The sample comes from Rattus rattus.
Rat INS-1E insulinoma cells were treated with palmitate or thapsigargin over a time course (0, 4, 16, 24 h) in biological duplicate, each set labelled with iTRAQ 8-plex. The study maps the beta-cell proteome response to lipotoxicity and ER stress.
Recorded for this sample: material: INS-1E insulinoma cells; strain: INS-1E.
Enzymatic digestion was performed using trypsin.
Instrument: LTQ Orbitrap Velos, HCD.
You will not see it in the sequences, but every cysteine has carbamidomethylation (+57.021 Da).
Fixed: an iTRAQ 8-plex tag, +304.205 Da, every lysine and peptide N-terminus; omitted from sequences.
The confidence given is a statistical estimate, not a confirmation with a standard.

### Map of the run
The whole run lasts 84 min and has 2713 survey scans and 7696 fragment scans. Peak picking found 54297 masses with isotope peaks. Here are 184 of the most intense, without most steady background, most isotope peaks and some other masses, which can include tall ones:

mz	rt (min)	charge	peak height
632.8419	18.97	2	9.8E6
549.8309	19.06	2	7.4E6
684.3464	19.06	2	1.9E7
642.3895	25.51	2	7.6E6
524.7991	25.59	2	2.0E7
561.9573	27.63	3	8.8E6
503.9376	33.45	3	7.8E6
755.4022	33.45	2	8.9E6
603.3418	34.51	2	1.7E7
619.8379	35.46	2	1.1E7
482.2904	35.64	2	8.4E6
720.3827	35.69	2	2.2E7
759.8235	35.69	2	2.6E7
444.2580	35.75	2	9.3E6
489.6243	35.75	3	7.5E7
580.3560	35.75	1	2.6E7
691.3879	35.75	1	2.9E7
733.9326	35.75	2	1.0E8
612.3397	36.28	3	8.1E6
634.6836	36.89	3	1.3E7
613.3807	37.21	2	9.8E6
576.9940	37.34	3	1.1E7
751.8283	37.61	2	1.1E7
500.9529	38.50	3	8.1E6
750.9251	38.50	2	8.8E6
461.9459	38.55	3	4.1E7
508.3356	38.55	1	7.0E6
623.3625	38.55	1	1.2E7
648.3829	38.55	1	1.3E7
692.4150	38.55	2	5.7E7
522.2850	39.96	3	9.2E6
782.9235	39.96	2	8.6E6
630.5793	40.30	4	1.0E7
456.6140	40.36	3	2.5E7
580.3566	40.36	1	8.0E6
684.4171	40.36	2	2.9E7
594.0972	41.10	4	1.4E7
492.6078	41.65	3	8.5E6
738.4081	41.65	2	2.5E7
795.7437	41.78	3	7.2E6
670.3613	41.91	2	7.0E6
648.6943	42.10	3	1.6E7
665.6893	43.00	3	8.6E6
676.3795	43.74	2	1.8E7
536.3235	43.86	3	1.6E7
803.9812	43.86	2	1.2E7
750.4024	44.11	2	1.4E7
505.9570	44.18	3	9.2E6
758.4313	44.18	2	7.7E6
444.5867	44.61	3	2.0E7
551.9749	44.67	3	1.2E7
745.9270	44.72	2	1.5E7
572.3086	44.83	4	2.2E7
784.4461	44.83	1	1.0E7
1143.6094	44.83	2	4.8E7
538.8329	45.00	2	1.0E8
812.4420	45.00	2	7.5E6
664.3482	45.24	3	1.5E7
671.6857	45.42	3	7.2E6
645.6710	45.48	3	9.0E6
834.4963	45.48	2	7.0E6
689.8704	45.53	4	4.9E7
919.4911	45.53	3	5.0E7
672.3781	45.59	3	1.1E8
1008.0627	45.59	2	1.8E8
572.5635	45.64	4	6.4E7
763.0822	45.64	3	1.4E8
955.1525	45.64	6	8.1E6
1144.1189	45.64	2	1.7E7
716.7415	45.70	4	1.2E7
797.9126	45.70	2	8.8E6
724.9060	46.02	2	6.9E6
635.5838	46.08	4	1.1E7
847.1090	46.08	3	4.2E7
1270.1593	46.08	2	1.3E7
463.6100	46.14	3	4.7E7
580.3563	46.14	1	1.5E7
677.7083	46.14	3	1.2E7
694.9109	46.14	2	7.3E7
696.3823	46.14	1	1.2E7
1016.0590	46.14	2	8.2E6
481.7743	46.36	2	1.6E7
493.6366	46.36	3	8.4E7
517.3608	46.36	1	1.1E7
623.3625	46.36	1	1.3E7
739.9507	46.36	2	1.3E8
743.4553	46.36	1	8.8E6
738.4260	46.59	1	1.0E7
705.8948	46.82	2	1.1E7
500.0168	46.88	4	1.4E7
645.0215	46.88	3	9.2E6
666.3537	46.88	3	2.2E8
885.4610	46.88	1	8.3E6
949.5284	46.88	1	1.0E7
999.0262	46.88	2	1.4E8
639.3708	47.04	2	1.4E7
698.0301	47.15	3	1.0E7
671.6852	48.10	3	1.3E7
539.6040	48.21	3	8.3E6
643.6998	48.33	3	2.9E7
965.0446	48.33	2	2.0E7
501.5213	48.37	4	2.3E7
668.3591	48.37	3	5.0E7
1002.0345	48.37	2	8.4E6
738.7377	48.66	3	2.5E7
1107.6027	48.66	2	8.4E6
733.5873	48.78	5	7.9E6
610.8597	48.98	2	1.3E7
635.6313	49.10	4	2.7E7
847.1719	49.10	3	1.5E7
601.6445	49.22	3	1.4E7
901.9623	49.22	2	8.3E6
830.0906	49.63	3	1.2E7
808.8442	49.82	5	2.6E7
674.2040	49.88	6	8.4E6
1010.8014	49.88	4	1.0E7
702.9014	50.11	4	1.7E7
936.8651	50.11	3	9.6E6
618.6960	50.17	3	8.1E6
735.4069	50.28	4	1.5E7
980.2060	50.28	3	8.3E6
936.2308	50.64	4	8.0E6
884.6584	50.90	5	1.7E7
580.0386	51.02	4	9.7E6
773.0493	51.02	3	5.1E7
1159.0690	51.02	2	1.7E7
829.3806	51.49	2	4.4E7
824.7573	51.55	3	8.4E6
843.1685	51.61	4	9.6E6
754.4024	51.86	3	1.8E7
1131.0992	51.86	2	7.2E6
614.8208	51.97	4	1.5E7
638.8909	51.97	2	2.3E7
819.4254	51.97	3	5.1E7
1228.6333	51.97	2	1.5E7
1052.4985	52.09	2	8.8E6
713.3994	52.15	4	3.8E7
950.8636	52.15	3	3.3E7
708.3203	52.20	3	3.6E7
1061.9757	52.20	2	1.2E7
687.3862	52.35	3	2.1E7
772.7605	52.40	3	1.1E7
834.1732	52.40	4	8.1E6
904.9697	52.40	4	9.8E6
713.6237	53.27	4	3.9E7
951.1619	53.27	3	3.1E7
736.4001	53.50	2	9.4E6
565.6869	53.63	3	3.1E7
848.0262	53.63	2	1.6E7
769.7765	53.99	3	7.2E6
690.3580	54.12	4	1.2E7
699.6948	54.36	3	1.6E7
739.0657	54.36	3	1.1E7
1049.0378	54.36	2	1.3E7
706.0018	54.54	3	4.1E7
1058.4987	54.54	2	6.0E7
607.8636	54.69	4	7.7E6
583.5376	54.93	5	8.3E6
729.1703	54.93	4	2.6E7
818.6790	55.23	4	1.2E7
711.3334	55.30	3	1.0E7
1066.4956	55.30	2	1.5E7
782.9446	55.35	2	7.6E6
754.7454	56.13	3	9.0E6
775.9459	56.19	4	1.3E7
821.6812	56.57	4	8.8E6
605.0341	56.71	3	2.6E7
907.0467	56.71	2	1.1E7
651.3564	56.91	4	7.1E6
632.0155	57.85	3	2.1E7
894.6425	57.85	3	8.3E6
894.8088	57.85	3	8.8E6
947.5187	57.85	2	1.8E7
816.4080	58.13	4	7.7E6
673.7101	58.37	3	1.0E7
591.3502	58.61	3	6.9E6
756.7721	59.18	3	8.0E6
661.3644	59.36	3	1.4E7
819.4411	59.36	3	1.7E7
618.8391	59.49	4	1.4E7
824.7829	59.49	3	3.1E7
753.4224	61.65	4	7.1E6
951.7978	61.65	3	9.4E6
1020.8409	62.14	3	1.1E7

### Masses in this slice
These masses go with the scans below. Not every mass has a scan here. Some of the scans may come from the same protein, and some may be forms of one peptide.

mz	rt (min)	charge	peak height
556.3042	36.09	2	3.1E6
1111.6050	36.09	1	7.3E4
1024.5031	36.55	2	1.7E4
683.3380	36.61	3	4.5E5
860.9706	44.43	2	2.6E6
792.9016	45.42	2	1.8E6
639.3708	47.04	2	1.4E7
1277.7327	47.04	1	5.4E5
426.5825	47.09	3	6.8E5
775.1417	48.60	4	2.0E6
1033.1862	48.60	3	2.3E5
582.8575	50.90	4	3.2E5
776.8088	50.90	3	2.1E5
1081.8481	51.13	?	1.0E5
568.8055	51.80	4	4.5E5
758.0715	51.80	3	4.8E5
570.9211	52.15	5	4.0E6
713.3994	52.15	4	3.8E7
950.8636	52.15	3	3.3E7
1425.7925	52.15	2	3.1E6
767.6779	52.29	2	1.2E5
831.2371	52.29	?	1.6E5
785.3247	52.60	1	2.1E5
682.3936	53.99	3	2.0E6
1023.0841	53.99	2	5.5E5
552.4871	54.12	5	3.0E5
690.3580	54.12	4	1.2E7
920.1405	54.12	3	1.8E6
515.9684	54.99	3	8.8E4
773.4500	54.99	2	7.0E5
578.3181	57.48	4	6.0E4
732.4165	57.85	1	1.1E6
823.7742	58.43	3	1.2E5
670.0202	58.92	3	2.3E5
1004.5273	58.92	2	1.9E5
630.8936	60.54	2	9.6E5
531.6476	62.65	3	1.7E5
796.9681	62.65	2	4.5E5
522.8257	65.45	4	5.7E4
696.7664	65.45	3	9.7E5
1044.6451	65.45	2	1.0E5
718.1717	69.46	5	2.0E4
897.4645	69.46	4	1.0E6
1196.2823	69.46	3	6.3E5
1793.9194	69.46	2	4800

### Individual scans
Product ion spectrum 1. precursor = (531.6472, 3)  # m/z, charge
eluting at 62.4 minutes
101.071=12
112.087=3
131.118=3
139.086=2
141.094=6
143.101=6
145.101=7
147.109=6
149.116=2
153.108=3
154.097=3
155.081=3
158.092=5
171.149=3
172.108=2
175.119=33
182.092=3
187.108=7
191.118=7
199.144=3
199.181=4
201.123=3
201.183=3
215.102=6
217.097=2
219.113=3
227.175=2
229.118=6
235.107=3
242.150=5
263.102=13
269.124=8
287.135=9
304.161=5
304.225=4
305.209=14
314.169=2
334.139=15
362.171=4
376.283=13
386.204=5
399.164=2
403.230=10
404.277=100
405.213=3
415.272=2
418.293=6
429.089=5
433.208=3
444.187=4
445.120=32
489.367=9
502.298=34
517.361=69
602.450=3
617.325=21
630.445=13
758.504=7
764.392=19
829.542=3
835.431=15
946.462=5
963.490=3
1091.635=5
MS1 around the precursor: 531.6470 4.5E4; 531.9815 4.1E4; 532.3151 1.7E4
Candidate sequences:
1. VLLQAFDVVER | 99%
Protein: TGF-beta activated kinase 1/MAP3K7 binding protein 1 (Tab1, A0A0U1RRU5, Rattus norvegicus)
Assignments: 101.071 imm. Q, 112.087 imm. R-NH3, 158.092 y1-NH3, 171.149 int(VV-CO), 175.119 y1, 187.108 int(DV-CO), 191.118 int(AF-CO), 199.144 int(VV), 199.181 int(LL-CO), 201.123 int(VE-CO), 215.102 int(DV), 219.113 int(AF), 227.175 int(LL), 229.118 int(VE), 235.107 int(FD-CO), 242.150 int(LQ), 263.102 int(FD), 287.135 y2-NH3, 304.161 y2, 305.209 cleaved tag, 314.169 int(DVV), 334.139 int(AFD), 362.171 int(FDV), 376.283 a1, 386.204 y3-NH3, 403.230 y3, 404.277 b1, 433.208 int(AFDV), 489.367 a2, 502.298 y4, 517.361 b2, 602.450 a3, 617.325 y5, 630.445 b3, 758.504 b4, 764.392 y6, 829.542 b5, 835.431 y7, 946.462 y8-NH3, 963.490 y8, 1091.635 b7

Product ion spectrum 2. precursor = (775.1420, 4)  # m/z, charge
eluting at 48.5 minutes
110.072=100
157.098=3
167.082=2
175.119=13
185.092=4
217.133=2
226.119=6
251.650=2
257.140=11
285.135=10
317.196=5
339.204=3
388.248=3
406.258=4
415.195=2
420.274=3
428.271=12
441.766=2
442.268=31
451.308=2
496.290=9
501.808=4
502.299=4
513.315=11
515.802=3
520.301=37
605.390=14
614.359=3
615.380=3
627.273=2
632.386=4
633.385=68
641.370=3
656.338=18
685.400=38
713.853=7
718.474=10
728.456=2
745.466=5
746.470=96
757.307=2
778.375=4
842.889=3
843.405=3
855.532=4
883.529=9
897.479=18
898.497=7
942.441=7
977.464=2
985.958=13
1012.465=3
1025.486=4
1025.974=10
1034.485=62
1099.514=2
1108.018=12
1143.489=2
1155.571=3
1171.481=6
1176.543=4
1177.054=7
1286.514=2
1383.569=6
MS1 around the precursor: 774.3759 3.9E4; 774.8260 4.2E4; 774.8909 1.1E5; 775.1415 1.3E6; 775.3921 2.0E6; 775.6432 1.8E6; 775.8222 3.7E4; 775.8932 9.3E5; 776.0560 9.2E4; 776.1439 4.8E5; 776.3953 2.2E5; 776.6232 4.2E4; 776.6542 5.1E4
Candidate sequences:
1. TNLLHFPSAQEEDREEPDATPQLR | 99%
Protein: TP53-binding protein 1 (Tp53bp1, F1M842, Rattus norvegicus)
Assignments: 110.072 imm. H, 157.098 int(PS-CO), 167.082 int(PS-H2O), 175.119 y1, 185.092 int(PS), 226.119 int(PQ), 257.140 int(HF-CO), 285.135 int(HF), 339.204 int(PQL), 406.258 b1, 415.195 int(REE), 442.268 b5++, 496.290 y4-NH3, 502.299 b2-H2O, 513.315 y4, 515.802 b6++, 520.301 b2, 605.390 a3, 614.359 y5, 615.380 b3-H2O, 633.385 b3, 656.338 y11++, 685.400 y6, 713.853 y12++, 718.474 a4, 728.456 b4-H2O, 746.470 b4, 778.375 y13++, 842.889 y14++, 843.405 y14++ 13C, 855.532 a5, 883.529 b5, 897.479 y8, 898.497 y8 13C, 942.441 y16++, 985.958 y17++, 1025.486 y18-H2O++, 1025.974 y18-NH3++, 1034.485 y18++, 1099.514 y19-NH3++, 1108.018 y19++, 1155.571 y10, 1176.543 y20++, 1177.054 y20++ 13C

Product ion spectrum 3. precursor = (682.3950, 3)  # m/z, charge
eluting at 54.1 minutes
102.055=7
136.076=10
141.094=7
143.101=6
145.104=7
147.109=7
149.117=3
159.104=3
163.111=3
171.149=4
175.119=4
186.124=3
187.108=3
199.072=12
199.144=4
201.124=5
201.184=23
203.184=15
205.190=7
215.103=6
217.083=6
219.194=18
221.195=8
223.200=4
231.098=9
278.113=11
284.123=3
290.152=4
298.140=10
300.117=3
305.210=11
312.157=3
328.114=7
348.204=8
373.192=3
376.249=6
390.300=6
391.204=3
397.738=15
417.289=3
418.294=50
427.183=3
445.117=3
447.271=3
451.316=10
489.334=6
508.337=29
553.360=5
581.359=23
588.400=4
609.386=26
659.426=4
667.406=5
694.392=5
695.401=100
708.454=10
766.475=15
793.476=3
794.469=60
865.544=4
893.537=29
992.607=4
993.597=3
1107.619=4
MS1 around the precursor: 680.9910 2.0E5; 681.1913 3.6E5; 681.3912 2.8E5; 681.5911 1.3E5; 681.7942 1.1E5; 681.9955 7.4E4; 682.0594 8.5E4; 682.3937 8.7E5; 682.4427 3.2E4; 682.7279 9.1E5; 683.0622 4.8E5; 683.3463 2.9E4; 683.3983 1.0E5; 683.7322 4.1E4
Candidate sequences:
1. LYNVVVDTEVTGK | 99%
Protein: Structural maintenance of chromosomes protein (Smc2, D4A5Q2, Rattus norvegicus)
Assignments: 102.055 imm. E, 136.076 imm. Y, 171.149 int(VV-CO), 187.108 int(VD-CO), 199.072 int(DT-H2O), 199.144 int(VV), 201.124 int(VT), 215.103 int(VD), 217.083 int(DT), 231.098 int(TE), 278.113 int(YN), 305.210 cleaved tag, 390.300 a1, 418.294 b1, 451.316 y1, 508.337 y2, 553.360 a2, 581.359 b2, 609.386 y3, 667.406 a3, 695.401 b3, 708.454 y4, 766.475 a4, 794.469 b4, 865.544 a5, 893.537 b5, 992.607 b6, 993.597 b6 13C

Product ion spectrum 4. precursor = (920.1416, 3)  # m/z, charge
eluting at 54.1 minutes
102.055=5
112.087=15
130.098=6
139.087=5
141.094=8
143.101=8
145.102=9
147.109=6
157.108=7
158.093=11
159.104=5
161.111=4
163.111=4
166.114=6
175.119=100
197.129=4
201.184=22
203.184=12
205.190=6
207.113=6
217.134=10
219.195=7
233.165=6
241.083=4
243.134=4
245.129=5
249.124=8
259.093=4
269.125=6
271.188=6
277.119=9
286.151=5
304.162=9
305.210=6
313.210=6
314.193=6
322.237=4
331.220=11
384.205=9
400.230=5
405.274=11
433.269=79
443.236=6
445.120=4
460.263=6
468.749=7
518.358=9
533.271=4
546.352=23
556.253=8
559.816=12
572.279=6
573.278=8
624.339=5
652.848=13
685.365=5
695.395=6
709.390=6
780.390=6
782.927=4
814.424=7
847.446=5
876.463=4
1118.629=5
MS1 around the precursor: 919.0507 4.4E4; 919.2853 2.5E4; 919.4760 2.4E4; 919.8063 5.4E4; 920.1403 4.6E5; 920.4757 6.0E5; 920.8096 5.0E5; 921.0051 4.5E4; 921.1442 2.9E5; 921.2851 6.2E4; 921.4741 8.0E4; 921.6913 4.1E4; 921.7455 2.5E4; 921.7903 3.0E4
Candidate sequences:
1. QLPFRGDEGIFEESFIEERR | 99%
Protein: RCG36369, isoform CRA_b (rCG_36369, A6IQ98, Rattus norvegicus)
Assignments: 102.055 imm. E, 112.087 imm. R-NH3, 157.108 y1-H2O, 158.093 y1-NH3, 166.114 y2++, 175.119 y1, 217.134 int(PF-CO), 241.083 int(EE-H2O), 243.134 int(IE), 245.129 int(PF), 249.124 int(FE-CO), 259.093 int(EE), 277.119 int(FE), 286.151 y4-H2O++, 305.210 cleaved tag, 313.210 y2-H2O, 314.193 y2-NH3, 331.220 y2, 405.274 a1, 433.269 b1, 443.236 y3-NH3, 460.263 y3, 468.749 y7++, 518.358 a2, 533.271 y8++, 546.352 b2, 559.816 b7++, 572.279 y4-NH3, 573.278 int(PFRGD), 624.339 b8++, 652.848 b9++, 685.365 y5-NH3, 709.390 b10++, 782.927 b11++, 847.446 b12++, 1118.629 b7

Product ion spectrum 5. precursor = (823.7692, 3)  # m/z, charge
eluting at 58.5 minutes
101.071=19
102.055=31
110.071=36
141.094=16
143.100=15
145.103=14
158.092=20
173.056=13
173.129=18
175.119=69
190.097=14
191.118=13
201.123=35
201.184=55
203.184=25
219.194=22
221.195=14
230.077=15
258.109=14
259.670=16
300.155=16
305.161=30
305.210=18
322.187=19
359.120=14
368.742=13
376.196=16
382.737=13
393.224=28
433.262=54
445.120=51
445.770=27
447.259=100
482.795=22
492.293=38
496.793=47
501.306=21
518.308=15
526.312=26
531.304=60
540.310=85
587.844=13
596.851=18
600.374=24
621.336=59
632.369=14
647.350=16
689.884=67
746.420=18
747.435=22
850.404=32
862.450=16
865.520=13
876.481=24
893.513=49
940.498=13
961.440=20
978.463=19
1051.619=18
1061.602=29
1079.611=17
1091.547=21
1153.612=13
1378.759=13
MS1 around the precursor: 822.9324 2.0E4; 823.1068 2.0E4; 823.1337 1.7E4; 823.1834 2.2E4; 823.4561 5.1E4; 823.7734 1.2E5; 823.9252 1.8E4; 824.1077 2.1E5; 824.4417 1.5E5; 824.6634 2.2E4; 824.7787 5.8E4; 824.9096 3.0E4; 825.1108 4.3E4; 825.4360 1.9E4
Candidate sequences:
1. GRVFEVSLADLQNDEVAFR | 99%
Protein: Small ribosomal subunit protein eS1 (Rps3a, P49242, Rattus norvegicus)
Assignments: 101.071 imm. Q, 102.055 imm. E, 158.092 y1-NH3, 173.129 int(SL-CO), 175.119 y1, 201.123 int(SL), 230.077 int(ND), 259.670 b2++, 300.155 int(LAD), 305.161 y2-NH3, 305.210 cleaved tag, 322.187 y2, 359.120 int(NDE), 376.196 y3-NH3, 382.737 b4++, 393.224 y3, 447.259 b5++, 492.293 y4, 496.793 b6++, 501.306 b2-NH3, 531.304 b7-H2O++, 540.310 b7++, 587.844 b8-H2O++, 596.851 b8++, 600.374 b3-NH3, 621.336 y5, 632.369 b9++, 689.884 b10++, 746.420 b11++, 747.435 b4-NH3, 850.404 y7, 865.520 a5, 876.481 b5-NH3, 893.513 b5, 961.440 y8-NH3, 978.463 y8, 1051.619 a7, 1061.602 b7-H2O, 1079.611 b7, 1091.547 y9, 1378.759 b10

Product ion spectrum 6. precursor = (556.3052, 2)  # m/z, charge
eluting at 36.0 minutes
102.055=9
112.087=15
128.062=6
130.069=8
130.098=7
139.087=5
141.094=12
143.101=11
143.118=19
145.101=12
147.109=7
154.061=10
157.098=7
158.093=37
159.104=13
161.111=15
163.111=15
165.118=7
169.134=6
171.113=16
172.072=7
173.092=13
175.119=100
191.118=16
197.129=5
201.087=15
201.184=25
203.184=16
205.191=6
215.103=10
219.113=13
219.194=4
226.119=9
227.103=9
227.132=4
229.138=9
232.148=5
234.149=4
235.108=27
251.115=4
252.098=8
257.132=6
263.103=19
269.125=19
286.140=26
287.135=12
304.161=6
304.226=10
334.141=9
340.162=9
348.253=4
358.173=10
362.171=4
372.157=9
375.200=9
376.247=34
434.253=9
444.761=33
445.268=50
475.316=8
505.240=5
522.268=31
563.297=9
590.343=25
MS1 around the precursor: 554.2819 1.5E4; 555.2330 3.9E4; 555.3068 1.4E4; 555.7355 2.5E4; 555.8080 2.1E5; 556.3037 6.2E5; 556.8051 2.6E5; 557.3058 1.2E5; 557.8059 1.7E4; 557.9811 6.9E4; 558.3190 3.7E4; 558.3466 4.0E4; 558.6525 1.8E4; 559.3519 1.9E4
Candidate sequences:
1. AVDFAER | 99%
Protein: Large ribosomal subunit protein uL2 (Rpl8, P62919, Rattus norvegicus)
Assignments: 102.055 imm. E, 112.087 imm. R-NH3, 158.093 y1-NH3, 175.119 y1, 287.135 y2-NH3, 304.161 y2, 334.141 int(DFA), 348.253 a1, 358.173 y3-NH3, 362.171 int(VDF), 375.200 y3, 376.247 b1, 475.316 b2, 505.240 y4-NH3, 522.268 y4, 590.343 b3

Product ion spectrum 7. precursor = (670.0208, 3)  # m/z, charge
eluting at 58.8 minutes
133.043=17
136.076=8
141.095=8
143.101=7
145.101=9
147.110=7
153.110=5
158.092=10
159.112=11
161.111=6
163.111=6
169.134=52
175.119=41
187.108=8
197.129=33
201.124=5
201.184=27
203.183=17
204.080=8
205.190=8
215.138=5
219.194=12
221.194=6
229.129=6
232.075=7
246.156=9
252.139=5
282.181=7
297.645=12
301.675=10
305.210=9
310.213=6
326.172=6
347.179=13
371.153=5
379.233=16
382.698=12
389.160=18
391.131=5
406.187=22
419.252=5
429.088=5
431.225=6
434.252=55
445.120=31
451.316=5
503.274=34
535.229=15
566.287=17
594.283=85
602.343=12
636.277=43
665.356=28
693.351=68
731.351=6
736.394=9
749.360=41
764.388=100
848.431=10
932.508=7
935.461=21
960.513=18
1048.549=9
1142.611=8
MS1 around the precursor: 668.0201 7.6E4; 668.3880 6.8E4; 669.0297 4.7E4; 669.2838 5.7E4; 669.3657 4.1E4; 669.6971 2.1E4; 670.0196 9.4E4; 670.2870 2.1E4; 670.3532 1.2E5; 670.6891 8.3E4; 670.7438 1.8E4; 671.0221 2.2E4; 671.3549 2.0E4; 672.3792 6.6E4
Candidate sequences:
1. ECVAPVLSVLTECAR | 99%
Protein: Chaperone Ric-8A (Ric8a, Q80ZG1, Rattus norvegicus)
Assignments: 133.043 imm. C(cam), 158.092 y1-NH3, 159.112 int(SV-CO), 169.134 int(PV-CO), 175.119 y1, 187.108 int(SV), 197.129 int(PV), 201.124 int(LS), 204.080 int(CA-CO), 215.138 int(LT), 229.129 y2-NH3, 232.075 int(CA), 246.156 y2, 305.210 cleaved tag, 310.213 int(PVL), 389.160 y3-NH3, 391.131 int(TEC), 406.187 y3, 434.252 b1, 535.229 y4, 566.287 a2, 594.283 b2, 636.277 y5, 665.356 a3, 693.351 b3, 731.351 y6-H2O, 736.394 a4, 749.360 y6, 764.388 b4, 848.431 y7, 932.508 a6, 935.461 y8, 960.513 b6, 1048.549 y9, 1142.611 b8-H2O

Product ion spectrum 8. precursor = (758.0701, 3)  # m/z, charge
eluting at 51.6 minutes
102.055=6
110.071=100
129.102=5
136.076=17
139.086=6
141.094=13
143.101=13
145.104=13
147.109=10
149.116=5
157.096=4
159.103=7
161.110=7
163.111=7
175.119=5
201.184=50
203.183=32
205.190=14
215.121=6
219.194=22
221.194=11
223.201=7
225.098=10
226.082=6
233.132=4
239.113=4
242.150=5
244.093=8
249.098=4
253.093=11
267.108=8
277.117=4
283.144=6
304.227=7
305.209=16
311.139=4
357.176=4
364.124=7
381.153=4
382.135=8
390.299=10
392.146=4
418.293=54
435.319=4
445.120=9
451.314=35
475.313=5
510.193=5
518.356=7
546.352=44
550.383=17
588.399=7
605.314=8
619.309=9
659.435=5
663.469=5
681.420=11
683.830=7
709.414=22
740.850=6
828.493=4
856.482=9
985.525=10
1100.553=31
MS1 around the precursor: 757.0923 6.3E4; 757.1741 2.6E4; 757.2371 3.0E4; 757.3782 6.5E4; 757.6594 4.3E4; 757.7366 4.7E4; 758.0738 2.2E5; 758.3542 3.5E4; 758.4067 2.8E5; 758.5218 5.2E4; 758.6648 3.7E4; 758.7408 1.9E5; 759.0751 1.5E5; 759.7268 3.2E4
Candidate sequences:
1. LQYFEDHENEIVK | 99%
Protein: IQ motif containing GTPase activating protein 2 (Iqgap2, A0A8I6AM38, Rattus norvegicus)
Assignments: 102.055 imm. E, 110.071 imm. H, 136.076 imm. Y, 225.098 int(DH-CO), 226.082 int(EN-H2O), 239.113 int(HE-CO), 244.093 int(EN), 249.098 int(HE-H2O), 253.093 int(DH), 267.108 int(HE), 277.117 int(FE), 283.144 int(YF-CO), 305.209 cleaved tag, 311.139 int(YF), 357.176 int(NEI), 364.124 int(EDH-H2O), 381.153 int(HEN), 382.135 int(EDH), 390.299 a1, 392.146 int(FED), 418.293 b1, 451.314 y1, 510.193 int(HENE), 518.356 a2, 546.352 b2, 550.383 y2, 619.309 b7++, 663.469 y3, 681.420 a3, 683.830 b8++, 709.414 b3, 740.850 b9++, 828.493 a4, 856.482 b4, 985.525 b5, 1100.553 b6

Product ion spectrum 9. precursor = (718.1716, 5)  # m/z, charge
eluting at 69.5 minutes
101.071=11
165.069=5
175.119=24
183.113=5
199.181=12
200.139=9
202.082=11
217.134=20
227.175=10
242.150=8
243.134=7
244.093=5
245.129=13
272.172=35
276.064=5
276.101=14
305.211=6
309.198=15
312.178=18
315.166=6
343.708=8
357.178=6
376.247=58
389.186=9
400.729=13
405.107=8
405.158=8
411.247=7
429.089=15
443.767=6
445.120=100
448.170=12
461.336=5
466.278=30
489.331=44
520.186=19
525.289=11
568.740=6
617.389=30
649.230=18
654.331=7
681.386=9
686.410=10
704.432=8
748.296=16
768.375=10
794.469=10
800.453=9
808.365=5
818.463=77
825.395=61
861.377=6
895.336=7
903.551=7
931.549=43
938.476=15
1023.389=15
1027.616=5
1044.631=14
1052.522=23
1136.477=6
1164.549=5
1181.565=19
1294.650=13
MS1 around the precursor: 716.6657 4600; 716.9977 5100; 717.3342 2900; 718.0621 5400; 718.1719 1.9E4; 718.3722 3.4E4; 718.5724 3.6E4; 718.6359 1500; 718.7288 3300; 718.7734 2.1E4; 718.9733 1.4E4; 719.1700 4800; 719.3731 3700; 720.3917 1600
Candidate sequences:
1. ALQSNILPFCDEVM[+15.9949]QLLLENLGNENVHR | 99%
Protein: Importin subunit beta-1 (Kpnb1, P52296, Rattus norvegicus)
Assignments: 101.071 imm. Q, 175.119 y1, 199.181 int(IL-CO), 202.082 int(SN), 217.134 int(PF-CO), 227.175 int(IL), 242.150 int(LQ), 243.134 int(LE), 244.093 int(EN), 245.129 int(PF), 276.064 int(CD), 276.101 int(M[+15.9949]Q), 305.211 cleaved tag, 312.178 y2, 315.166 int(SNI), 357.178 int(LEN), 376.247 b1, 389.186 int(M[+15.9949]QL), 405.107 int(CDE), 405.158 int(PFC), 411.247 y3, 461.336 a2, 489.331 b2, 520.186 int(PFCD), 525.289 y4, 617.389 b3, 649.230 int(PFCDE), 654.331 y5, 686.410 b4-H2O, 704.432 b4, 748.296 int(PFCDEV), 768.375 y6, 800.453 b5-H2O, 808.365 y7-NH3, 818.463 b5, 825.395 y7, 903.551 a6, 931.549 b6, 938.476 y8, 1027.616 b7-NH3, 1044.631 b7, 1052.522 y9, 1164.549 y10-NH3, 1181.565 y10, 1294.650 y11

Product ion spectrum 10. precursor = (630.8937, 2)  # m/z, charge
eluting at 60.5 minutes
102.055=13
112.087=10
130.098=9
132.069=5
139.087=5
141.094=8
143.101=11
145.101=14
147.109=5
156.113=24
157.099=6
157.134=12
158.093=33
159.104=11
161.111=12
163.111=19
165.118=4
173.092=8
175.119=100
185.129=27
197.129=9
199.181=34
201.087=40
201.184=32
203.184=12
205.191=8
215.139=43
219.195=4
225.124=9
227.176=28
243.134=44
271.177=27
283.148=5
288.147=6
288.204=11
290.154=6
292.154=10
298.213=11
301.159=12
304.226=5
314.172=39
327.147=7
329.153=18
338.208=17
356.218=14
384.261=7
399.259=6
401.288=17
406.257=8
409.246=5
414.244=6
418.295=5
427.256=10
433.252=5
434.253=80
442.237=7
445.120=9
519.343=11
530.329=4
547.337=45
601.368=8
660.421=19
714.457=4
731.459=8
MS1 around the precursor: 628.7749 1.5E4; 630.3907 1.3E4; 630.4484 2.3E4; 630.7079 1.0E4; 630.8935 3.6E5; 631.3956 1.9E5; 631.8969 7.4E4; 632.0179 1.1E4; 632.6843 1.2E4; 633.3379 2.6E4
Candidate sequences:
1. ELLAELLR | 99%
Protein: FAST kinase domain-containing protein 4 (Tbrg4, Q5M9G9, Rattus norvegicus)
Assignments: 102.055 imm. E, 112.087 imm. R-NH3, 158.093 y1-NH3, 175.119 y1, 271.177 y2-NH3, 288.204 y2, 298.213 int(LLA), 314.172 int(LAE), 338.208 int(ELL-H2O), 356.218 int(ELL), 384.261 y3-NH3, 401.288 y3, 406.257 a1, 427.256 int(LLAE), 434.253 b1, 519.343 a2, 530.329 y4, 547.337 b2, 601.368 y5, 660.421 b3, 714.457 y6, 731.459 b4

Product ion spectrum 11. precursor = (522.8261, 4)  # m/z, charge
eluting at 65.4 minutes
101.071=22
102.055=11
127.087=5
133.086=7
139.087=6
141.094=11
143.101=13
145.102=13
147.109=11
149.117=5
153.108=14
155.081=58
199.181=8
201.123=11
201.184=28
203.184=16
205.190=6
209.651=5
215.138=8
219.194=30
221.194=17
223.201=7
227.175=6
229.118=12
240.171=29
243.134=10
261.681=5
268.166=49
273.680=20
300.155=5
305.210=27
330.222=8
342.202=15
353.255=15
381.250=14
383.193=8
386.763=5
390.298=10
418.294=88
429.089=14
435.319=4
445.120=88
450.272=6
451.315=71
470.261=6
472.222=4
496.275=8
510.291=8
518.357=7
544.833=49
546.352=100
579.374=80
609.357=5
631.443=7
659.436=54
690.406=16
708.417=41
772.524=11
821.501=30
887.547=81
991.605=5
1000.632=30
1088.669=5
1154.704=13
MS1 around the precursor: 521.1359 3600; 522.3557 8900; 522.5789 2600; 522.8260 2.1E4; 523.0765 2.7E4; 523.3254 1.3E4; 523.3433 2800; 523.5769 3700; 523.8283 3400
Candidate sequences:
1. IQLLDLPGIIEGAK | 99%
Protein: Developmentally-regulated GTP-binding protein 1 (Drg1, Q5I0F0, Rattus norvegicus)
Assignments: 101.071 imm. Q, 102.055 imm. E, 127.087 int(PG-CO), 155.081 int(PG), 199.181 int(LL-CO), 201.123 int(LD-CO), 215.138 int(IE-CO), 227.175 int(LL), 229.118 int(LD), 243.134 int(IE), 261.681 y2++, 268.166 int(LPG), 300.155 int(IEG), 305.210 cleaved tag, 342.202 int(LLD), 381.250 int(LPGI), 383.193 int(DLPG), 390.298 a1, 418.294 b1, 451.315 y1, 470.261 int(QLLD), 510.291 int(PGIIE), 518.357 a2, 544.833 y8++, 546.352 b2, 579.374 y3, 631.443 a3, 659.436 b3, 690.406 y4-H2O, 708.417 y4, 772.524 b4, 821.501 y5, 887.547 b5, 991.605 y7, 1000.632 b6, 1088.669 y8, 1154.704 b8

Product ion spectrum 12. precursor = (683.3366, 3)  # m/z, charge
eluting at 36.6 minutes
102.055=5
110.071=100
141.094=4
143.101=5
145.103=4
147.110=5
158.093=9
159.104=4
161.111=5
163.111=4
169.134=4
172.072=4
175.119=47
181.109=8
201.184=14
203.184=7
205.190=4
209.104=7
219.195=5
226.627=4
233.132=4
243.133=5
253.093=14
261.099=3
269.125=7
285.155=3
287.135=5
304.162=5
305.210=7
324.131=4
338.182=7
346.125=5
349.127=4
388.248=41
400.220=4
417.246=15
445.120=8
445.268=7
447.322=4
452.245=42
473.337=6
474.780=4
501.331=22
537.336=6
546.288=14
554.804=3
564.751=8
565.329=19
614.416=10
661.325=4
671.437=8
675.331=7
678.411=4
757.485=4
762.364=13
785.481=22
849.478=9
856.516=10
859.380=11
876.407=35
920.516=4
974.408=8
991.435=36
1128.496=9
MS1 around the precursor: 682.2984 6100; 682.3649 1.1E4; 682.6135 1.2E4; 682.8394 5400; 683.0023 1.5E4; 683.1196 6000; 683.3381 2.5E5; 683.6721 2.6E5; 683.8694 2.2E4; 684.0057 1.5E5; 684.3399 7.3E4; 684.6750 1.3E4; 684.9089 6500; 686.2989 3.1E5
Candidate sequences:
1. M[+15.9949]ILGNAHDNSEELER | 99%
Protein: Uncharacterized protein RGD1561893_predicted (RGD1561893_predicted, A6IP01, Rattus norvegicus)
Assignments: 102.055 imm. E, 110.071 imm. H, 158.093 y1-NH3, 172.072 int(GN), 175.119 y1, 181.109 int(AH-CO), 209.104 int(AH), 243.133 int(EL), 253.093 int(HD), 285.155 int(LGN), 287.135 y2-NH3, 304.162 y2, 305.210 cleaved tag, 324.131 int(AHD), 346.125 int(SEE), 400.220 y3-NH3, 417.246 y3, 452.245 b1, 501.331 b2-CH4SO, 537.336 a2, 546.288 y4, 564.751 y9++, 565.329 b2, 614.416 b3-CH4SO, 671.437 b4-CH4SO, 675.331 y5, 678.411 b3, 762.364 y6, 785.481 b5-CH4SO, 849.478 b5, 856.516 b6-CH4SO, 859.380 y7-NH3, 876.407 y7, 920.516 b6, 974.408 y8-NH3, 991.435 y8, 1128.496 y9

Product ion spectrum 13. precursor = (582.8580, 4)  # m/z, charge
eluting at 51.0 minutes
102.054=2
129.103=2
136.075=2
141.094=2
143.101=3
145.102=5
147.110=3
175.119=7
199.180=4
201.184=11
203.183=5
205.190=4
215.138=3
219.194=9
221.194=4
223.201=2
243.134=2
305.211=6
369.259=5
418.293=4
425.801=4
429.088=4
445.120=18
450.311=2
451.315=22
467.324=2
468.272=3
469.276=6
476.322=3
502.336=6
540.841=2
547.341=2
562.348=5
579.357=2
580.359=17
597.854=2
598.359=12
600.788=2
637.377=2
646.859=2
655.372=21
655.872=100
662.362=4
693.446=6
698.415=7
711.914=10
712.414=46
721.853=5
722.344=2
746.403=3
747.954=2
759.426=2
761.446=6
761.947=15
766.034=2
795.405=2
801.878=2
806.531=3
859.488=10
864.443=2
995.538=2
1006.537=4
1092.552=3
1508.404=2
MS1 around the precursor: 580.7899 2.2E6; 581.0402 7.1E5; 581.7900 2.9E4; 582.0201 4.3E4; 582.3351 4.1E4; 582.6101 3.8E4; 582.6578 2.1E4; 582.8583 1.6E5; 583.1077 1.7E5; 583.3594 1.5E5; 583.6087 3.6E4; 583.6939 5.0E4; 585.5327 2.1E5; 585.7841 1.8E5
Candidate sequences:
1. KLTEDDLVLLEK | 99%
Protein: Phospholipase A-2-activating protein (Plaa, P54319, Rattus norvegicus)
Assignments: 102.054 imm. E, 215.138 int(LT), 243.134 int(LE), 305.211 cleaved tag, 369.259 b1++, 425.801 b2++, 451.315 y1, 467.324 b3-H2O++, 476.322 b3++, 540.841 b4++, 562.348 y2-H2O, 580.359 y2, 598.359 b5++, 655.872 b6++, 693.446 y3, 712.414 b7++, 761.947 b8++, 806.531 y4

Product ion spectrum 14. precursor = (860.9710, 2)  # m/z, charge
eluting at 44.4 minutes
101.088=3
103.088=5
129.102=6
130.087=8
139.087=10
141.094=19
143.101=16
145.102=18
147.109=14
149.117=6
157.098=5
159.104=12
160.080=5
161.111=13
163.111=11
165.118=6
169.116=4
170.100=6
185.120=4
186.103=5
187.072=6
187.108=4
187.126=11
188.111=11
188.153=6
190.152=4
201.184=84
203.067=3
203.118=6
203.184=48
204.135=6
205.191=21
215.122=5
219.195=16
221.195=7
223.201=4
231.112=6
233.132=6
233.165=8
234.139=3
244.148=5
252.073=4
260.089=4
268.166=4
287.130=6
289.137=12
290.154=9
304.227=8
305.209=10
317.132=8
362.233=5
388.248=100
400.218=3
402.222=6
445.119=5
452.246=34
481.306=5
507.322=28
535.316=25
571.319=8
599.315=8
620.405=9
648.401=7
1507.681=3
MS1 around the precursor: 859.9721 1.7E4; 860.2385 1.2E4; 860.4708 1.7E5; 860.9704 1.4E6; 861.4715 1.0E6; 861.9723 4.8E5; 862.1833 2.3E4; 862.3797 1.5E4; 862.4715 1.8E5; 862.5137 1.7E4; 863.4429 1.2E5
Candidate sequences:
1. M[+15.9949]FILSDGEGK | 60%
Protein: Replication protein A 14 kDa subunit (Rpa3l1, D3ZQ91, Rattus norvegicus), if the peptide is right
Assignments: 305.209 cleaved tag, 452.246 b1, 535.316 b2-CH4SO, 571.319 a2, 599.315 b2, 648.401 b3-CH4SO

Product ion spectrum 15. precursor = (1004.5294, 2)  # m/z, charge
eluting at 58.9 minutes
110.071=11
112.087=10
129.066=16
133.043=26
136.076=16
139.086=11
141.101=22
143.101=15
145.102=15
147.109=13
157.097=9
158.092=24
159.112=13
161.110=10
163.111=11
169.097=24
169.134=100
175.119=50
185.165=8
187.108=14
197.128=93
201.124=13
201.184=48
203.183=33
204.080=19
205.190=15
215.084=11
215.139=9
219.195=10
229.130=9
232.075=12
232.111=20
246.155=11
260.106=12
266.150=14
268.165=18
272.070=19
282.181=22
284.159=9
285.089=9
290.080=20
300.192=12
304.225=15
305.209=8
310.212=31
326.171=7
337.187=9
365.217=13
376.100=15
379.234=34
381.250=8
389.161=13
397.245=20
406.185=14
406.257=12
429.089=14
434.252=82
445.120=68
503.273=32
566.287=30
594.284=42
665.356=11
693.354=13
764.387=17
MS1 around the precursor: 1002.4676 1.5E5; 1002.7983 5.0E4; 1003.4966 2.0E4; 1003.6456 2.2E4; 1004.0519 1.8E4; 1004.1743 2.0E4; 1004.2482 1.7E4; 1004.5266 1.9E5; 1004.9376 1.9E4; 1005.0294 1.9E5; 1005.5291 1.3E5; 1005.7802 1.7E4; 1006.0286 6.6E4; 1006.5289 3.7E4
Same neutral mass as scan 7, at another charge and at about the same time. Shared peaks include scan 7's b1, b2, b3, b4, y1, y2 and y3.
Candidate sequences:
1. ECVAPVLSVLTECAR | 99%
Protein: Chaperone Ric-8A (Ric8a, Q80ZG1, Rattus norvegicus)
Assignments: 112.087 imm. R-NH3, 133.043 imm. C(cam), 158.092 y1-NH3, 175.119 y1, 229.130 y2-NH3, 246.155 y2, 268.165 int(VAP), 282.181 int(VLS-H2O), 300.192 int(VLS), 305.209 cleaved tag, 310.212 int(PVL), 381.250 int(APVL), 389.161 y3-NH3, 397.245 int(PVLS), 406.185 y3, 406.257 a1, 434.252 b1, 566.287 a2, 594.284 b2, 665.356 a3, 693.354 b3, 764.387 b4

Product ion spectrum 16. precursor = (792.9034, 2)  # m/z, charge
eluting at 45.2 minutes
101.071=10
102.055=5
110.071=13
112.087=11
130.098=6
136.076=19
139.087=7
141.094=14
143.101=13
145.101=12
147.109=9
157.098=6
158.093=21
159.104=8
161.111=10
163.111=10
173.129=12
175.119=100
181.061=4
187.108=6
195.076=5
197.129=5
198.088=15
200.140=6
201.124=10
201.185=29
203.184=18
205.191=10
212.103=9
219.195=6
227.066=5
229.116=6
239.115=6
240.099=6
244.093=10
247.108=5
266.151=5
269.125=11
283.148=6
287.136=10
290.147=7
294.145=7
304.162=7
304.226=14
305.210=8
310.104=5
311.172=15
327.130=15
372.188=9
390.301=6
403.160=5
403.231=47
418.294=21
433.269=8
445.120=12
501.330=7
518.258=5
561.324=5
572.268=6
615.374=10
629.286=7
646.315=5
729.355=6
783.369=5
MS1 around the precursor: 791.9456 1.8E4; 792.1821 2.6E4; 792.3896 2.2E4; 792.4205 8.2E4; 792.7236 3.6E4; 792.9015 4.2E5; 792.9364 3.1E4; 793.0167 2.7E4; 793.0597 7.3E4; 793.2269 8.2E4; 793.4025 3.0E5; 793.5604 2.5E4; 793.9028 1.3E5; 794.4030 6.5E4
Candidate sequences:
1. LM[+15.9949]NLM[+15.9949]QDVER | 99%
Protein: procollagen galactosyltransferase (Colgalt1, A6K9X0, Rattus norvegicus)
Assignments: 101.071 imm. Q, 102.055 imm. E, 112.087 imm. R-NH3, 158.093 y1-NH3, 175.119 y1, 287.136 y2-NH3, 304.162 y2, 305.210 cleaved tag, 390.301 a1, 403.231 y3, 418.294 b1, 501.330 b2-CH4SO, 518.258 y4, 615.374 b3-CH4SO, 629.286 y5-NH3, 646.315 y5, 729.355 y6-CH4SO

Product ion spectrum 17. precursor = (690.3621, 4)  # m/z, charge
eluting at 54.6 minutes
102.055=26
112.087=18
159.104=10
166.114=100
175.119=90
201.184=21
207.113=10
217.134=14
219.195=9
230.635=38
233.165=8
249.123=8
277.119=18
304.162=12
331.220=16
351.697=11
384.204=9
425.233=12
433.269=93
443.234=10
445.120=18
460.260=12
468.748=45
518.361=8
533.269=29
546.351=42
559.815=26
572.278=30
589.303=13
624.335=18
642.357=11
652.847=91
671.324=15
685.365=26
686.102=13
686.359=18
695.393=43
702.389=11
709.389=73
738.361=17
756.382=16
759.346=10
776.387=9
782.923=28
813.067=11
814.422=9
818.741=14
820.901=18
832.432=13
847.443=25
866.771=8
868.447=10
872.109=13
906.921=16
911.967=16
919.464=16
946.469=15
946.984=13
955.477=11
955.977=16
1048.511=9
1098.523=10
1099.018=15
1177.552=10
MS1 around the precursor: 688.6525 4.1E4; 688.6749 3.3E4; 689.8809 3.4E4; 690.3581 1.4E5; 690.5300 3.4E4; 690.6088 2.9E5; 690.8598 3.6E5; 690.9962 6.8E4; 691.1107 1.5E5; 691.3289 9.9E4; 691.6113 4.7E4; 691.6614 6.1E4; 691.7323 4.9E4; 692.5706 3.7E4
Same neutral mass as scan 4, at another charge and at about the same time. Recurring here: scan 4's b11++, b12++, y1, y2, y2++, y3, y7++ and y8++.
Candidate sequences:
1. QLPFRGDEGIFEESFIEERR | 90%
Protein: RCG36369, isoform CRA_b (rCG_36369, A6IQ98, Rattus norvegicus)
Assignments: 102.055 imm. E, 112.087 imm. R-NH3, 166.114 y2++, 175.119 y1, 230.635 y3++, 249.123 int(FE-CO), 277.119 int(FE), 331.220 y2, 351.697 y5++, 425.233 y6++, 433.269 b1, 443.234 y3-NH3, 460.260 y3, 468.748 y7++, 518.361 a2, 533.269 y8++, 546.351 b2, 559.815 b7++, 572.278 y4-NH3, 589.303 y4, 624.335 b8++, 652.847 b9++, 671.324 y10++, 685.365 y5-NH3, 686.102 precursor-NH3++++, 686.359 precursor-NH3++++ 13C, 702.389 y5, 709.389 b10++, 738.361 y18+++, 756.382 y12++, 782.923 b11++, 820.901 y13++, 832.432 y6-NH3, 847.443 b12++, 906.921 y15++, 911.967 b13++, 919.464 y7-NH3, 946.469 b14-H2O++, 946.984 b14-H2O++ 13C, 955.477 b14++, 955.977 b14++ 13C, 1048.511 y8-NH3, 1098.523 y18-NH3++, 1099.018 y18-NH3++ 13C, 1177.552 y9-NH3

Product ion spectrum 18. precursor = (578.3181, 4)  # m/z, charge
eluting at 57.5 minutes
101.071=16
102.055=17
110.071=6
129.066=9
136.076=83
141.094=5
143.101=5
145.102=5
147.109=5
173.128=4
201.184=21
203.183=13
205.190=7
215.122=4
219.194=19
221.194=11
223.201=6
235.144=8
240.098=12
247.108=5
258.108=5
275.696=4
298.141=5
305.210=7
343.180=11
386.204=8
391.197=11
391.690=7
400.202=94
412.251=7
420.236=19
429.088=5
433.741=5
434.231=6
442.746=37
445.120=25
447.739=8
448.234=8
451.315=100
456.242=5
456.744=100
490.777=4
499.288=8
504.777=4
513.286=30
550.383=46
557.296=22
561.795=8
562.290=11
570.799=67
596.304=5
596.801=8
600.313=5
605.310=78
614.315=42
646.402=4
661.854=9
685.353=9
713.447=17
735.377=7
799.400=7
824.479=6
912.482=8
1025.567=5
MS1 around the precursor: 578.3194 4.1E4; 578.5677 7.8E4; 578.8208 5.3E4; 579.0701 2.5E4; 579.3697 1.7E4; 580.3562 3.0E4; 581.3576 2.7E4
Candidate sequences:
1. N[+0.9840]HQNLLDSLEQYVK | 99%
Protein: ubiquitinyl hydrolase 1 (Usp9x, A0A0G2K2C7, Rattus norvegicus)
Assignments: 101.071 imm. Q, 102.055 imm. E, 110.071 imm. H, 136.076 imm. Y, 240.098 int(EQ-H2O), 258.108 int(EQ), 275.696 y2++, 305.210 cleaved tag, 343.180 b3++, 391.197 b4-H2O++, 391.690 b4-NH3++, 400.202 b4++, 420.236 b1, 447.739 b5-H2O++, 448.234 b5-NH3++, 451.315 y1, 456.242 int(NLLD), 456.744 b5++, 504.777 b6-NH3++, 513.286 b6++, 550.383 y2, 557.296 b2, 561.795 b7-H2O++, 562.290 b7-NH3++, 570.799 b7++, 605.310 b8-H2O++, 614.315 b8++, 661.854 b9-H2O++, 685.353 b3, 713.447 y3, 735.377 b10++, 799.400 b4, 824.479 y4-NH3, 912.482 b5, 1025.567 b6

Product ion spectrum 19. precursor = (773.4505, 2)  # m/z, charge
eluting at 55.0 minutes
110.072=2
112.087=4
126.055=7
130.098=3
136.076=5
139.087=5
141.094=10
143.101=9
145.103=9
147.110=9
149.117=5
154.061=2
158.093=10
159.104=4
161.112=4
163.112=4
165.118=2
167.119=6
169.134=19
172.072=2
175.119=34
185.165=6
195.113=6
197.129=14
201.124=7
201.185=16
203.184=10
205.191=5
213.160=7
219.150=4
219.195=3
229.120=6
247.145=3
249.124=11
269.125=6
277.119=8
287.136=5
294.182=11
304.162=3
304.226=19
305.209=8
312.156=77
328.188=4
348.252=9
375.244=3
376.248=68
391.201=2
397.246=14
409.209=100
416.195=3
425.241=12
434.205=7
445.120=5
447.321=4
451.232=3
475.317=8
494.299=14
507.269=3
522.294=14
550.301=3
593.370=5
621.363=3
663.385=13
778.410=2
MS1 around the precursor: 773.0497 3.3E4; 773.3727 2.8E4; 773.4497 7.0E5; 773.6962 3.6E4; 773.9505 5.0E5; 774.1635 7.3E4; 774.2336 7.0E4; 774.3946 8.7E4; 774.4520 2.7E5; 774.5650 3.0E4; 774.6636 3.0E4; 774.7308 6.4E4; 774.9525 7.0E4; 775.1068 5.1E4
Candidate sequences:
1. AVPPVDIVFER | 99%
Protein: General transcription factor 3C polypeptide 1 (Gtf3c1, Q63505, Rattus norvegicus)
Assignments: 112.087 imm. R-NH3, 158.093 y1-NH3, 175.119 y1, 287.136 y2-NH3, 294.182 int(VPP), 304.162 y2, 305.209 cleaved tag, 312.156 int(PVD), 328.188 int(VDI), 348.252 a1, 376.248 b1, 409.209 int(PPVD), 425.241 int(PVDI), 434.205 y3-NH3, 447.321 a2, 451.232 y3, 475.317 b2, 522.294 int(PPVDI), 550.301 y4, 621.363 int(PPVDIV), 663.385 y5, 778.410 y6

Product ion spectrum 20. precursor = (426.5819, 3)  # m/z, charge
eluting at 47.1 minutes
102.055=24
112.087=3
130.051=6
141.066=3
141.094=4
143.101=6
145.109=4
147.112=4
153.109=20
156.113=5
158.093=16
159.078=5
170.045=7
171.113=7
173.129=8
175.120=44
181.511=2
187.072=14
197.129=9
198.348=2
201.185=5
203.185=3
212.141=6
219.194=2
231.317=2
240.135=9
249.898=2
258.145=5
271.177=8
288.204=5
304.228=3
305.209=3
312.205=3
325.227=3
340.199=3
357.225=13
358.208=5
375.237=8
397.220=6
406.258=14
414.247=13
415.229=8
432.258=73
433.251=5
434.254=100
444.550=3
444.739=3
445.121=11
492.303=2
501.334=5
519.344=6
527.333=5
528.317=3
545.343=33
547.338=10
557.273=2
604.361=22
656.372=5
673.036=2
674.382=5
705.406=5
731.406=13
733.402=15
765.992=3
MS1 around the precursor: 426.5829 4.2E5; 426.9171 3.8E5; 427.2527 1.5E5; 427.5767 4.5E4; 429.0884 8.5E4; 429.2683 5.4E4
Candidate sequences:
1. ELGELGSLR | 99%
Protein: Nuclear mitotic apparatus protein 1 (Numa1, F1LW91, Rattus norvegicus)
Assignments: 102.055 imm. E, 112.087 imm. R-NH3, 158.093 y1-NH3, 159.078 int(GE-CO), 171.113 int(LG), 175.120 y1, 187.072 int(GE), 240.135 int(LGS-H2O), 258.145 int(LGS), 271.177 y2-NH3, 288.204 y2, 305.209 cleaved tag, 357.225 y3-H2O, 358.208 y3-NH3, 375.237 y3, 406.258 a1, 414.247 y4-H2O, 415.229 y4-NH3, 432.258 y4, 434.254 b1, 519.344 a2, 527.333 y5-H2O, 528.317 y5-NH3, 545.343 y5, 547.338 b2, 604.361 b3, 656.372 y6-H2O, 674.382 y6, 705.406 a4, 731.406 y7, 733.402 b4

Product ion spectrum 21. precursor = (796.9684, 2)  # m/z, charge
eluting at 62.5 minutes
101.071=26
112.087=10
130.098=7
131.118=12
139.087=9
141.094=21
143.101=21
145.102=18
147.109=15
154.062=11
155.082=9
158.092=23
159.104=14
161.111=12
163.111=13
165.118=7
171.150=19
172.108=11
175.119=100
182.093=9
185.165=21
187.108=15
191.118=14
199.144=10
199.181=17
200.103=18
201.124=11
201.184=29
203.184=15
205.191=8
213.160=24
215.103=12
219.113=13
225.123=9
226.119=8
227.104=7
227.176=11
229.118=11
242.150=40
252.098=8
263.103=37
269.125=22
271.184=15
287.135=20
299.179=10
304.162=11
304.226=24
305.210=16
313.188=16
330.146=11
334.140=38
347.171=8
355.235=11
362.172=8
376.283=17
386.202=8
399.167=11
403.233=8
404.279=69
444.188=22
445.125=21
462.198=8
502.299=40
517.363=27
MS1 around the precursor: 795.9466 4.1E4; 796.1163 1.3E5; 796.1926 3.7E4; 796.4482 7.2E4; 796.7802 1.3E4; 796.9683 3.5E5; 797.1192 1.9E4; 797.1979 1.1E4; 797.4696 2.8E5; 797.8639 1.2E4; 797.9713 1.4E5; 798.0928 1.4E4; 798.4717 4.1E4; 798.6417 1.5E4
The same neutral mass as scan 1, at another charge and at about the same time. Shared peaks include scan 1's b1, b2, y1, y2, y3 and y4.
Candidate sequences:
1. VLLQAFDVVER | 99%
Protein: TGF-beta activated kinase 1/MAP3K7 binding protein 1 (Tab1, A0A0U1RRU5, Rattus norvegicus)
Assignments: 101.071 imm. Q, 112.087 imm. R-NH3, 158.092 y1-NH3, 175.119 y1, 287.135 y2-NH3, 304.162 y2, 305.210 cleaved tag, 313.188 int(LQA), 334.140 int(AFD), 347.171 int(QAF), 355.235 int(LLQ), 362.172 int(FDV), 376.283 a1, 386.202 y3-NH3, 403.233 y3, 404.279 b1, 462.198 int(QAFD), 502.299 y4, 517.363 b2

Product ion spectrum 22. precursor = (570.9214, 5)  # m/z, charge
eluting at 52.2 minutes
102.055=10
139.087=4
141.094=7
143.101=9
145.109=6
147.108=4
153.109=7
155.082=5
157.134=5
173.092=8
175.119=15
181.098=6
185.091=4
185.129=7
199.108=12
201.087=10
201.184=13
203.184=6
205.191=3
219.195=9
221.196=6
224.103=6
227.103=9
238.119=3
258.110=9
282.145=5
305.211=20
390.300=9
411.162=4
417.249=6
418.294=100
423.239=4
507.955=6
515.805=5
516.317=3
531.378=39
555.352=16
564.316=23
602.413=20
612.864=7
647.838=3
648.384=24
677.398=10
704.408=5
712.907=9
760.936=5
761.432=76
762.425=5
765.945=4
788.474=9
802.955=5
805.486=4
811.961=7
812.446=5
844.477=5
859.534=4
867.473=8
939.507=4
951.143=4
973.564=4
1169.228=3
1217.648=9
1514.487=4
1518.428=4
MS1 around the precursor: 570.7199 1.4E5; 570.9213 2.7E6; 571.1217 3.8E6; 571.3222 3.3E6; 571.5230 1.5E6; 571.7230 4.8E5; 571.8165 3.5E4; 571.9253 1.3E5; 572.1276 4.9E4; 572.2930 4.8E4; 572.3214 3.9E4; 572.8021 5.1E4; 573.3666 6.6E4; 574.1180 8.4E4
Candidate sequences:
1. IIAEGANGPTTPEADKIFLER | 99%
Protein: Glutamate dehydrogenase 1, mitochondrial (Glud1, P10860, Rattus norvegicus)
Assignments: 102.055 imm. E, 155.082 int(GP), 157.134 int(IA-CO), 173.092 int(AE-CO), 175.119 y1, 181.098 int(PT-H2O), 185.129 int(IA), 199.108 int(PT), 201.087 int(AE), 227.103 int(PE), 258.110 int(AEG), 305.211 cleaved tag, 390.300 a1, 417.249 y3, 418.294 b1, 507.955 y10+++, 531.378 b2, 555.352 y6++, 564.316 y4, 602.413 b3, 612.864 y7++, 648.384 y8++, 677.398 y5, 704.408 y9-NH3++, 712.907 y9++, 761.432 y10++, 788.474 b5, 802.955 y11-H2O++, 811.961 y11++, 859.534 b6, 939.507 y14++, 973.564 b7, 1217.648 b18++

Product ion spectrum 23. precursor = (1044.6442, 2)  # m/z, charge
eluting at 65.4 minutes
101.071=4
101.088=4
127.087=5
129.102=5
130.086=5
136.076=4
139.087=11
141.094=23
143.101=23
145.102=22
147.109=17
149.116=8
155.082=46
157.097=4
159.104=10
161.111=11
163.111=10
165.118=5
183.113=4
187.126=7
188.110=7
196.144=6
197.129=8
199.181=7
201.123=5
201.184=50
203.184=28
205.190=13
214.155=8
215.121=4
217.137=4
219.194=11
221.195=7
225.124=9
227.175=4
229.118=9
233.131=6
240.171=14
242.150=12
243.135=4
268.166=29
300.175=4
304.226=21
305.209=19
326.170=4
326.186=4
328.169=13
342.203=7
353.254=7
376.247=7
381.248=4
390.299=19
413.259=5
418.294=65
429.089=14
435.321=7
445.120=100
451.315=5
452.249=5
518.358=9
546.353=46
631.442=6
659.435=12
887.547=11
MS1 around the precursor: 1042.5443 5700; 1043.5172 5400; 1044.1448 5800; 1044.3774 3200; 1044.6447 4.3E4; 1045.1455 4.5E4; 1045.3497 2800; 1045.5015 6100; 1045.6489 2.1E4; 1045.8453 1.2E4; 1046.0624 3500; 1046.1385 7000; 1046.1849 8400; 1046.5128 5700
Same neutral mass as scan 11, in a different charge state and at about the same time. Shared peaks include that scan's b1, b2, b3, b5 and y1.
Candidate sequences:
1. IQLLDLPGIIEGAK | 90%
Protein: Developmentally-regulated GTP-binding protein 1 (Drg1, Q5I0F0, Rattus norvegicus)
Assignments: 101.071 imm. Q, 305.209 cleaved tag, 390.299 a1, 418.294 b1, 451.315 y1, 518.358 a2, 546.353 b2, 631.442 a3, 659.435 b3, 887.547 b5

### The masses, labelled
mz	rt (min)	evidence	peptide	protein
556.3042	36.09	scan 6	AVDFAER	Rpl8
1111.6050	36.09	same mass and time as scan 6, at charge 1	AVDFAER	Rpl8
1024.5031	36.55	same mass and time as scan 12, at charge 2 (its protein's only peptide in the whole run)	M[+15.9949]ILGNAHDNSEELER	Uncharacterized protein RGD1561893_predicted (A6IP01) (rests on one peptide)
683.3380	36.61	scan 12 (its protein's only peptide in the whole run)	M[+15.9949]ILGNAHDNSEELER	Uncharacterized protein RGD1561893_predicted (A6IP01) (rests on one peptide)
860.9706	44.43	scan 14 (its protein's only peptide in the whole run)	M[+15.9949]FILSDGEGK (uncertain)	Rpa3l1, if the peptide is right (rests on one peptide)
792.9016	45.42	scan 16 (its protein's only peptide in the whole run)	LM[+15.9949]NLM[+15.9949]QDVER	Colgalt1 (rests on one peptide)
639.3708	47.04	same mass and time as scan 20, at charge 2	ELGELGSLR	Numa1
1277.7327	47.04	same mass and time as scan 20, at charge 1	ELGELGSLR	Numa1
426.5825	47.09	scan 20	ELGELGSLR	Numa1
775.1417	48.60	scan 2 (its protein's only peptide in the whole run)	TNLLHFPSAQEEDREEPDATPQLR	Tp53bp1 (rests on one peptide)
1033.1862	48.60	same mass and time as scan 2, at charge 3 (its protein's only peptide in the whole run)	TNLLHFPSAQEEDREEPDATPQLR	Tp53bp1 (rests on one peptide)
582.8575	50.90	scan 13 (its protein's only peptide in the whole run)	KLTEDDLVLLEK	Plaa (rests on one peptide)
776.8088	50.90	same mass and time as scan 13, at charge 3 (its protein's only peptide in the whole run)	KLTEDDLVLLEK	Plaa (rests on one peptide)
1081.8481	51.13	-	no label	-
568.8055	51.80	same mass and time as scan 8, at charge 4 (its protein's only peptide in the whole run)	LQYFEDHENEIVK	Iqgap2 (rests on one peptide)
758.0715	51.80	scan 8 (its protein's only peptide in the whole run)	LQYFEDHENEIVK	Iqgap2 (rests on one peptide)
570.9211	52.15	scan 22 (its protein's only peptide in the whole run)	IIAEGANGPTTPEADKIFLER	Glud1 (rests on one peptide)
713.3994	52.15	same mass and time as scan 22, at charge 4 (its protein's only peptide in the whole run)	IIAEGANGPTTPEADKIFLER	Glud1 (rests on one peptide)
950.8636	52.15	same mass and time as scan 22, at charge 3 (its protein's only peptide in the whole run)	IIAEGANGPTTPEADKIFLER	Glud1 (rests on one peptide)
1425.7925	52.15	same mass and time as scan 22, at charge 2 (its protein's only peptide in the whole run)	IIAEGANGPTTPEADKIFLER	Glud1 (rests on one peptide)
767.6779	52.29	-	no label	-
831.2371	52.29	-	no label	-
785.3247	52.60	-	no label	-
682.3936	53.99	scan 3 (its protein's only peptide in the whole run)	LYNVVVDTEVTGK	Smc2 (rests on one peptide)
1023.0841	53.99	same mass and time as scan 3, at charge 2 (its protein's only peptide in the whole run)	LYNVVVDTEVTGK	Smc2 (rests on one peptide)
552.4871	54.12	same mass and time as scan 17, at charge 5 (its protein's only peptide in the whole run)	QLPFRGDEGIFEESFIEERR	RCG36369, isoform CRA_b (A6IQ98) (rests on one peptide)
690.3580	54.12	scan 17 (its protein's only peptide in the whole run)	QLPFRGDEGIFEESFIEERR	RCG36369, isoform CRA_b (A6IQ98) (rests on one peptide)
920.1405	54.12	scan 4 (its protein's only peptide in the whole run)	QLPFRGDEGIFEESFIEERR	RCG36369, isoform CRA_b (A6IQ98) (rests on one peptide)
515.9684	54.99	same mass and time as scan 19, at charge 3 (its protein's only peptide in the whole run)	AVPPVDIVFER	Gtf3c1 (rests on one peptide)
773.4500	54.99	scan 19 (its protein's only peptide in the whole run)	AVPPVDIVFER	Gtf3c1 (rests on one peptide)
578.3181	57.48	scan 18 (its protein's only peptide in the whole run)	N[+0.9840]HQNLLDSLEQYVK	Usp9x (rests on one peptide)
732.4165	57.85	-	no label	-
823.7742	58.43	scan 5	GRVFEVSLADLQNDEVAFR	Rps3a
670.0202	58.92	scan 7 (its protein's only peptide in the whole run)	ECVAPVLSVLTECAR	Ric8a (rests on one peptide)
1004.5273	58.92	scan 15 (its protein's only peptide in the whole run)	ECVAPVLSVLTECAR	Ric8a (rests on one peptide)
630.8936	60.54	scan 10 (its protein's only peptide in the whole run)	ELLAELLR	Tbrg4 (rests on one peptide)
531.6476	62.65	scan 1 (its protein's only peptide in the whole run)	VLLQAFDVVER	Tab1 (rests on one peptide)
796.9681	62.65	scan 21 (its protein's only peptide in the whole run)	VLLQAFDVVER	Tab1 (rests on one peptide)
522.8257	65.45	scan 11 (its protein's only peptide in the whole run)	IQLLDLPGIIEGAK	Drg1 (rests on one peptide)
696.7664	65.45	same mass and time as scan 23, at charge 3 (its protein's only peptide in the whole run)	IQLLDLPGIIEGAK	Drg1 (rests on one peptide)
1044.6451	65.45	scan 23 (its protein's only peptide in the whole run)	IQLLDLPGIIEGAK	Drg1 (rests on one peptide)
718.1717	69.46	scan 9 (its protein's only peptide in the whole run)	ALQSNILPFCDEVM[+15.9949]QLLLENLGNENVHR	Kpnb1 (rests on one peptide)
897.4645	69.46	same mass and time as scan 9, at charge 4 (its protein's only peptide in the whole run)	ALQSNILPFCDEVM[+15.9949]QLLLENLGNENVHR	Kpnb1 (rests on one peptide)
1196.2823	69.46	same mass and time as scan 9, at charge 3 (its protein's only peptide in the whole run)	ALQSNILPFCDEVM[+15.9949]QLLLENLGNENVHR	Kpnb1 (rests on one peptide)
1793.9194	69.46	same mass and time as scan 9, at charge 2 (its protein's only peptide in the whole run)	ALQSNILPFCDEVM[+15.9949]QLLLENLGNENVHR	Kpnb1 (rests on one peptide)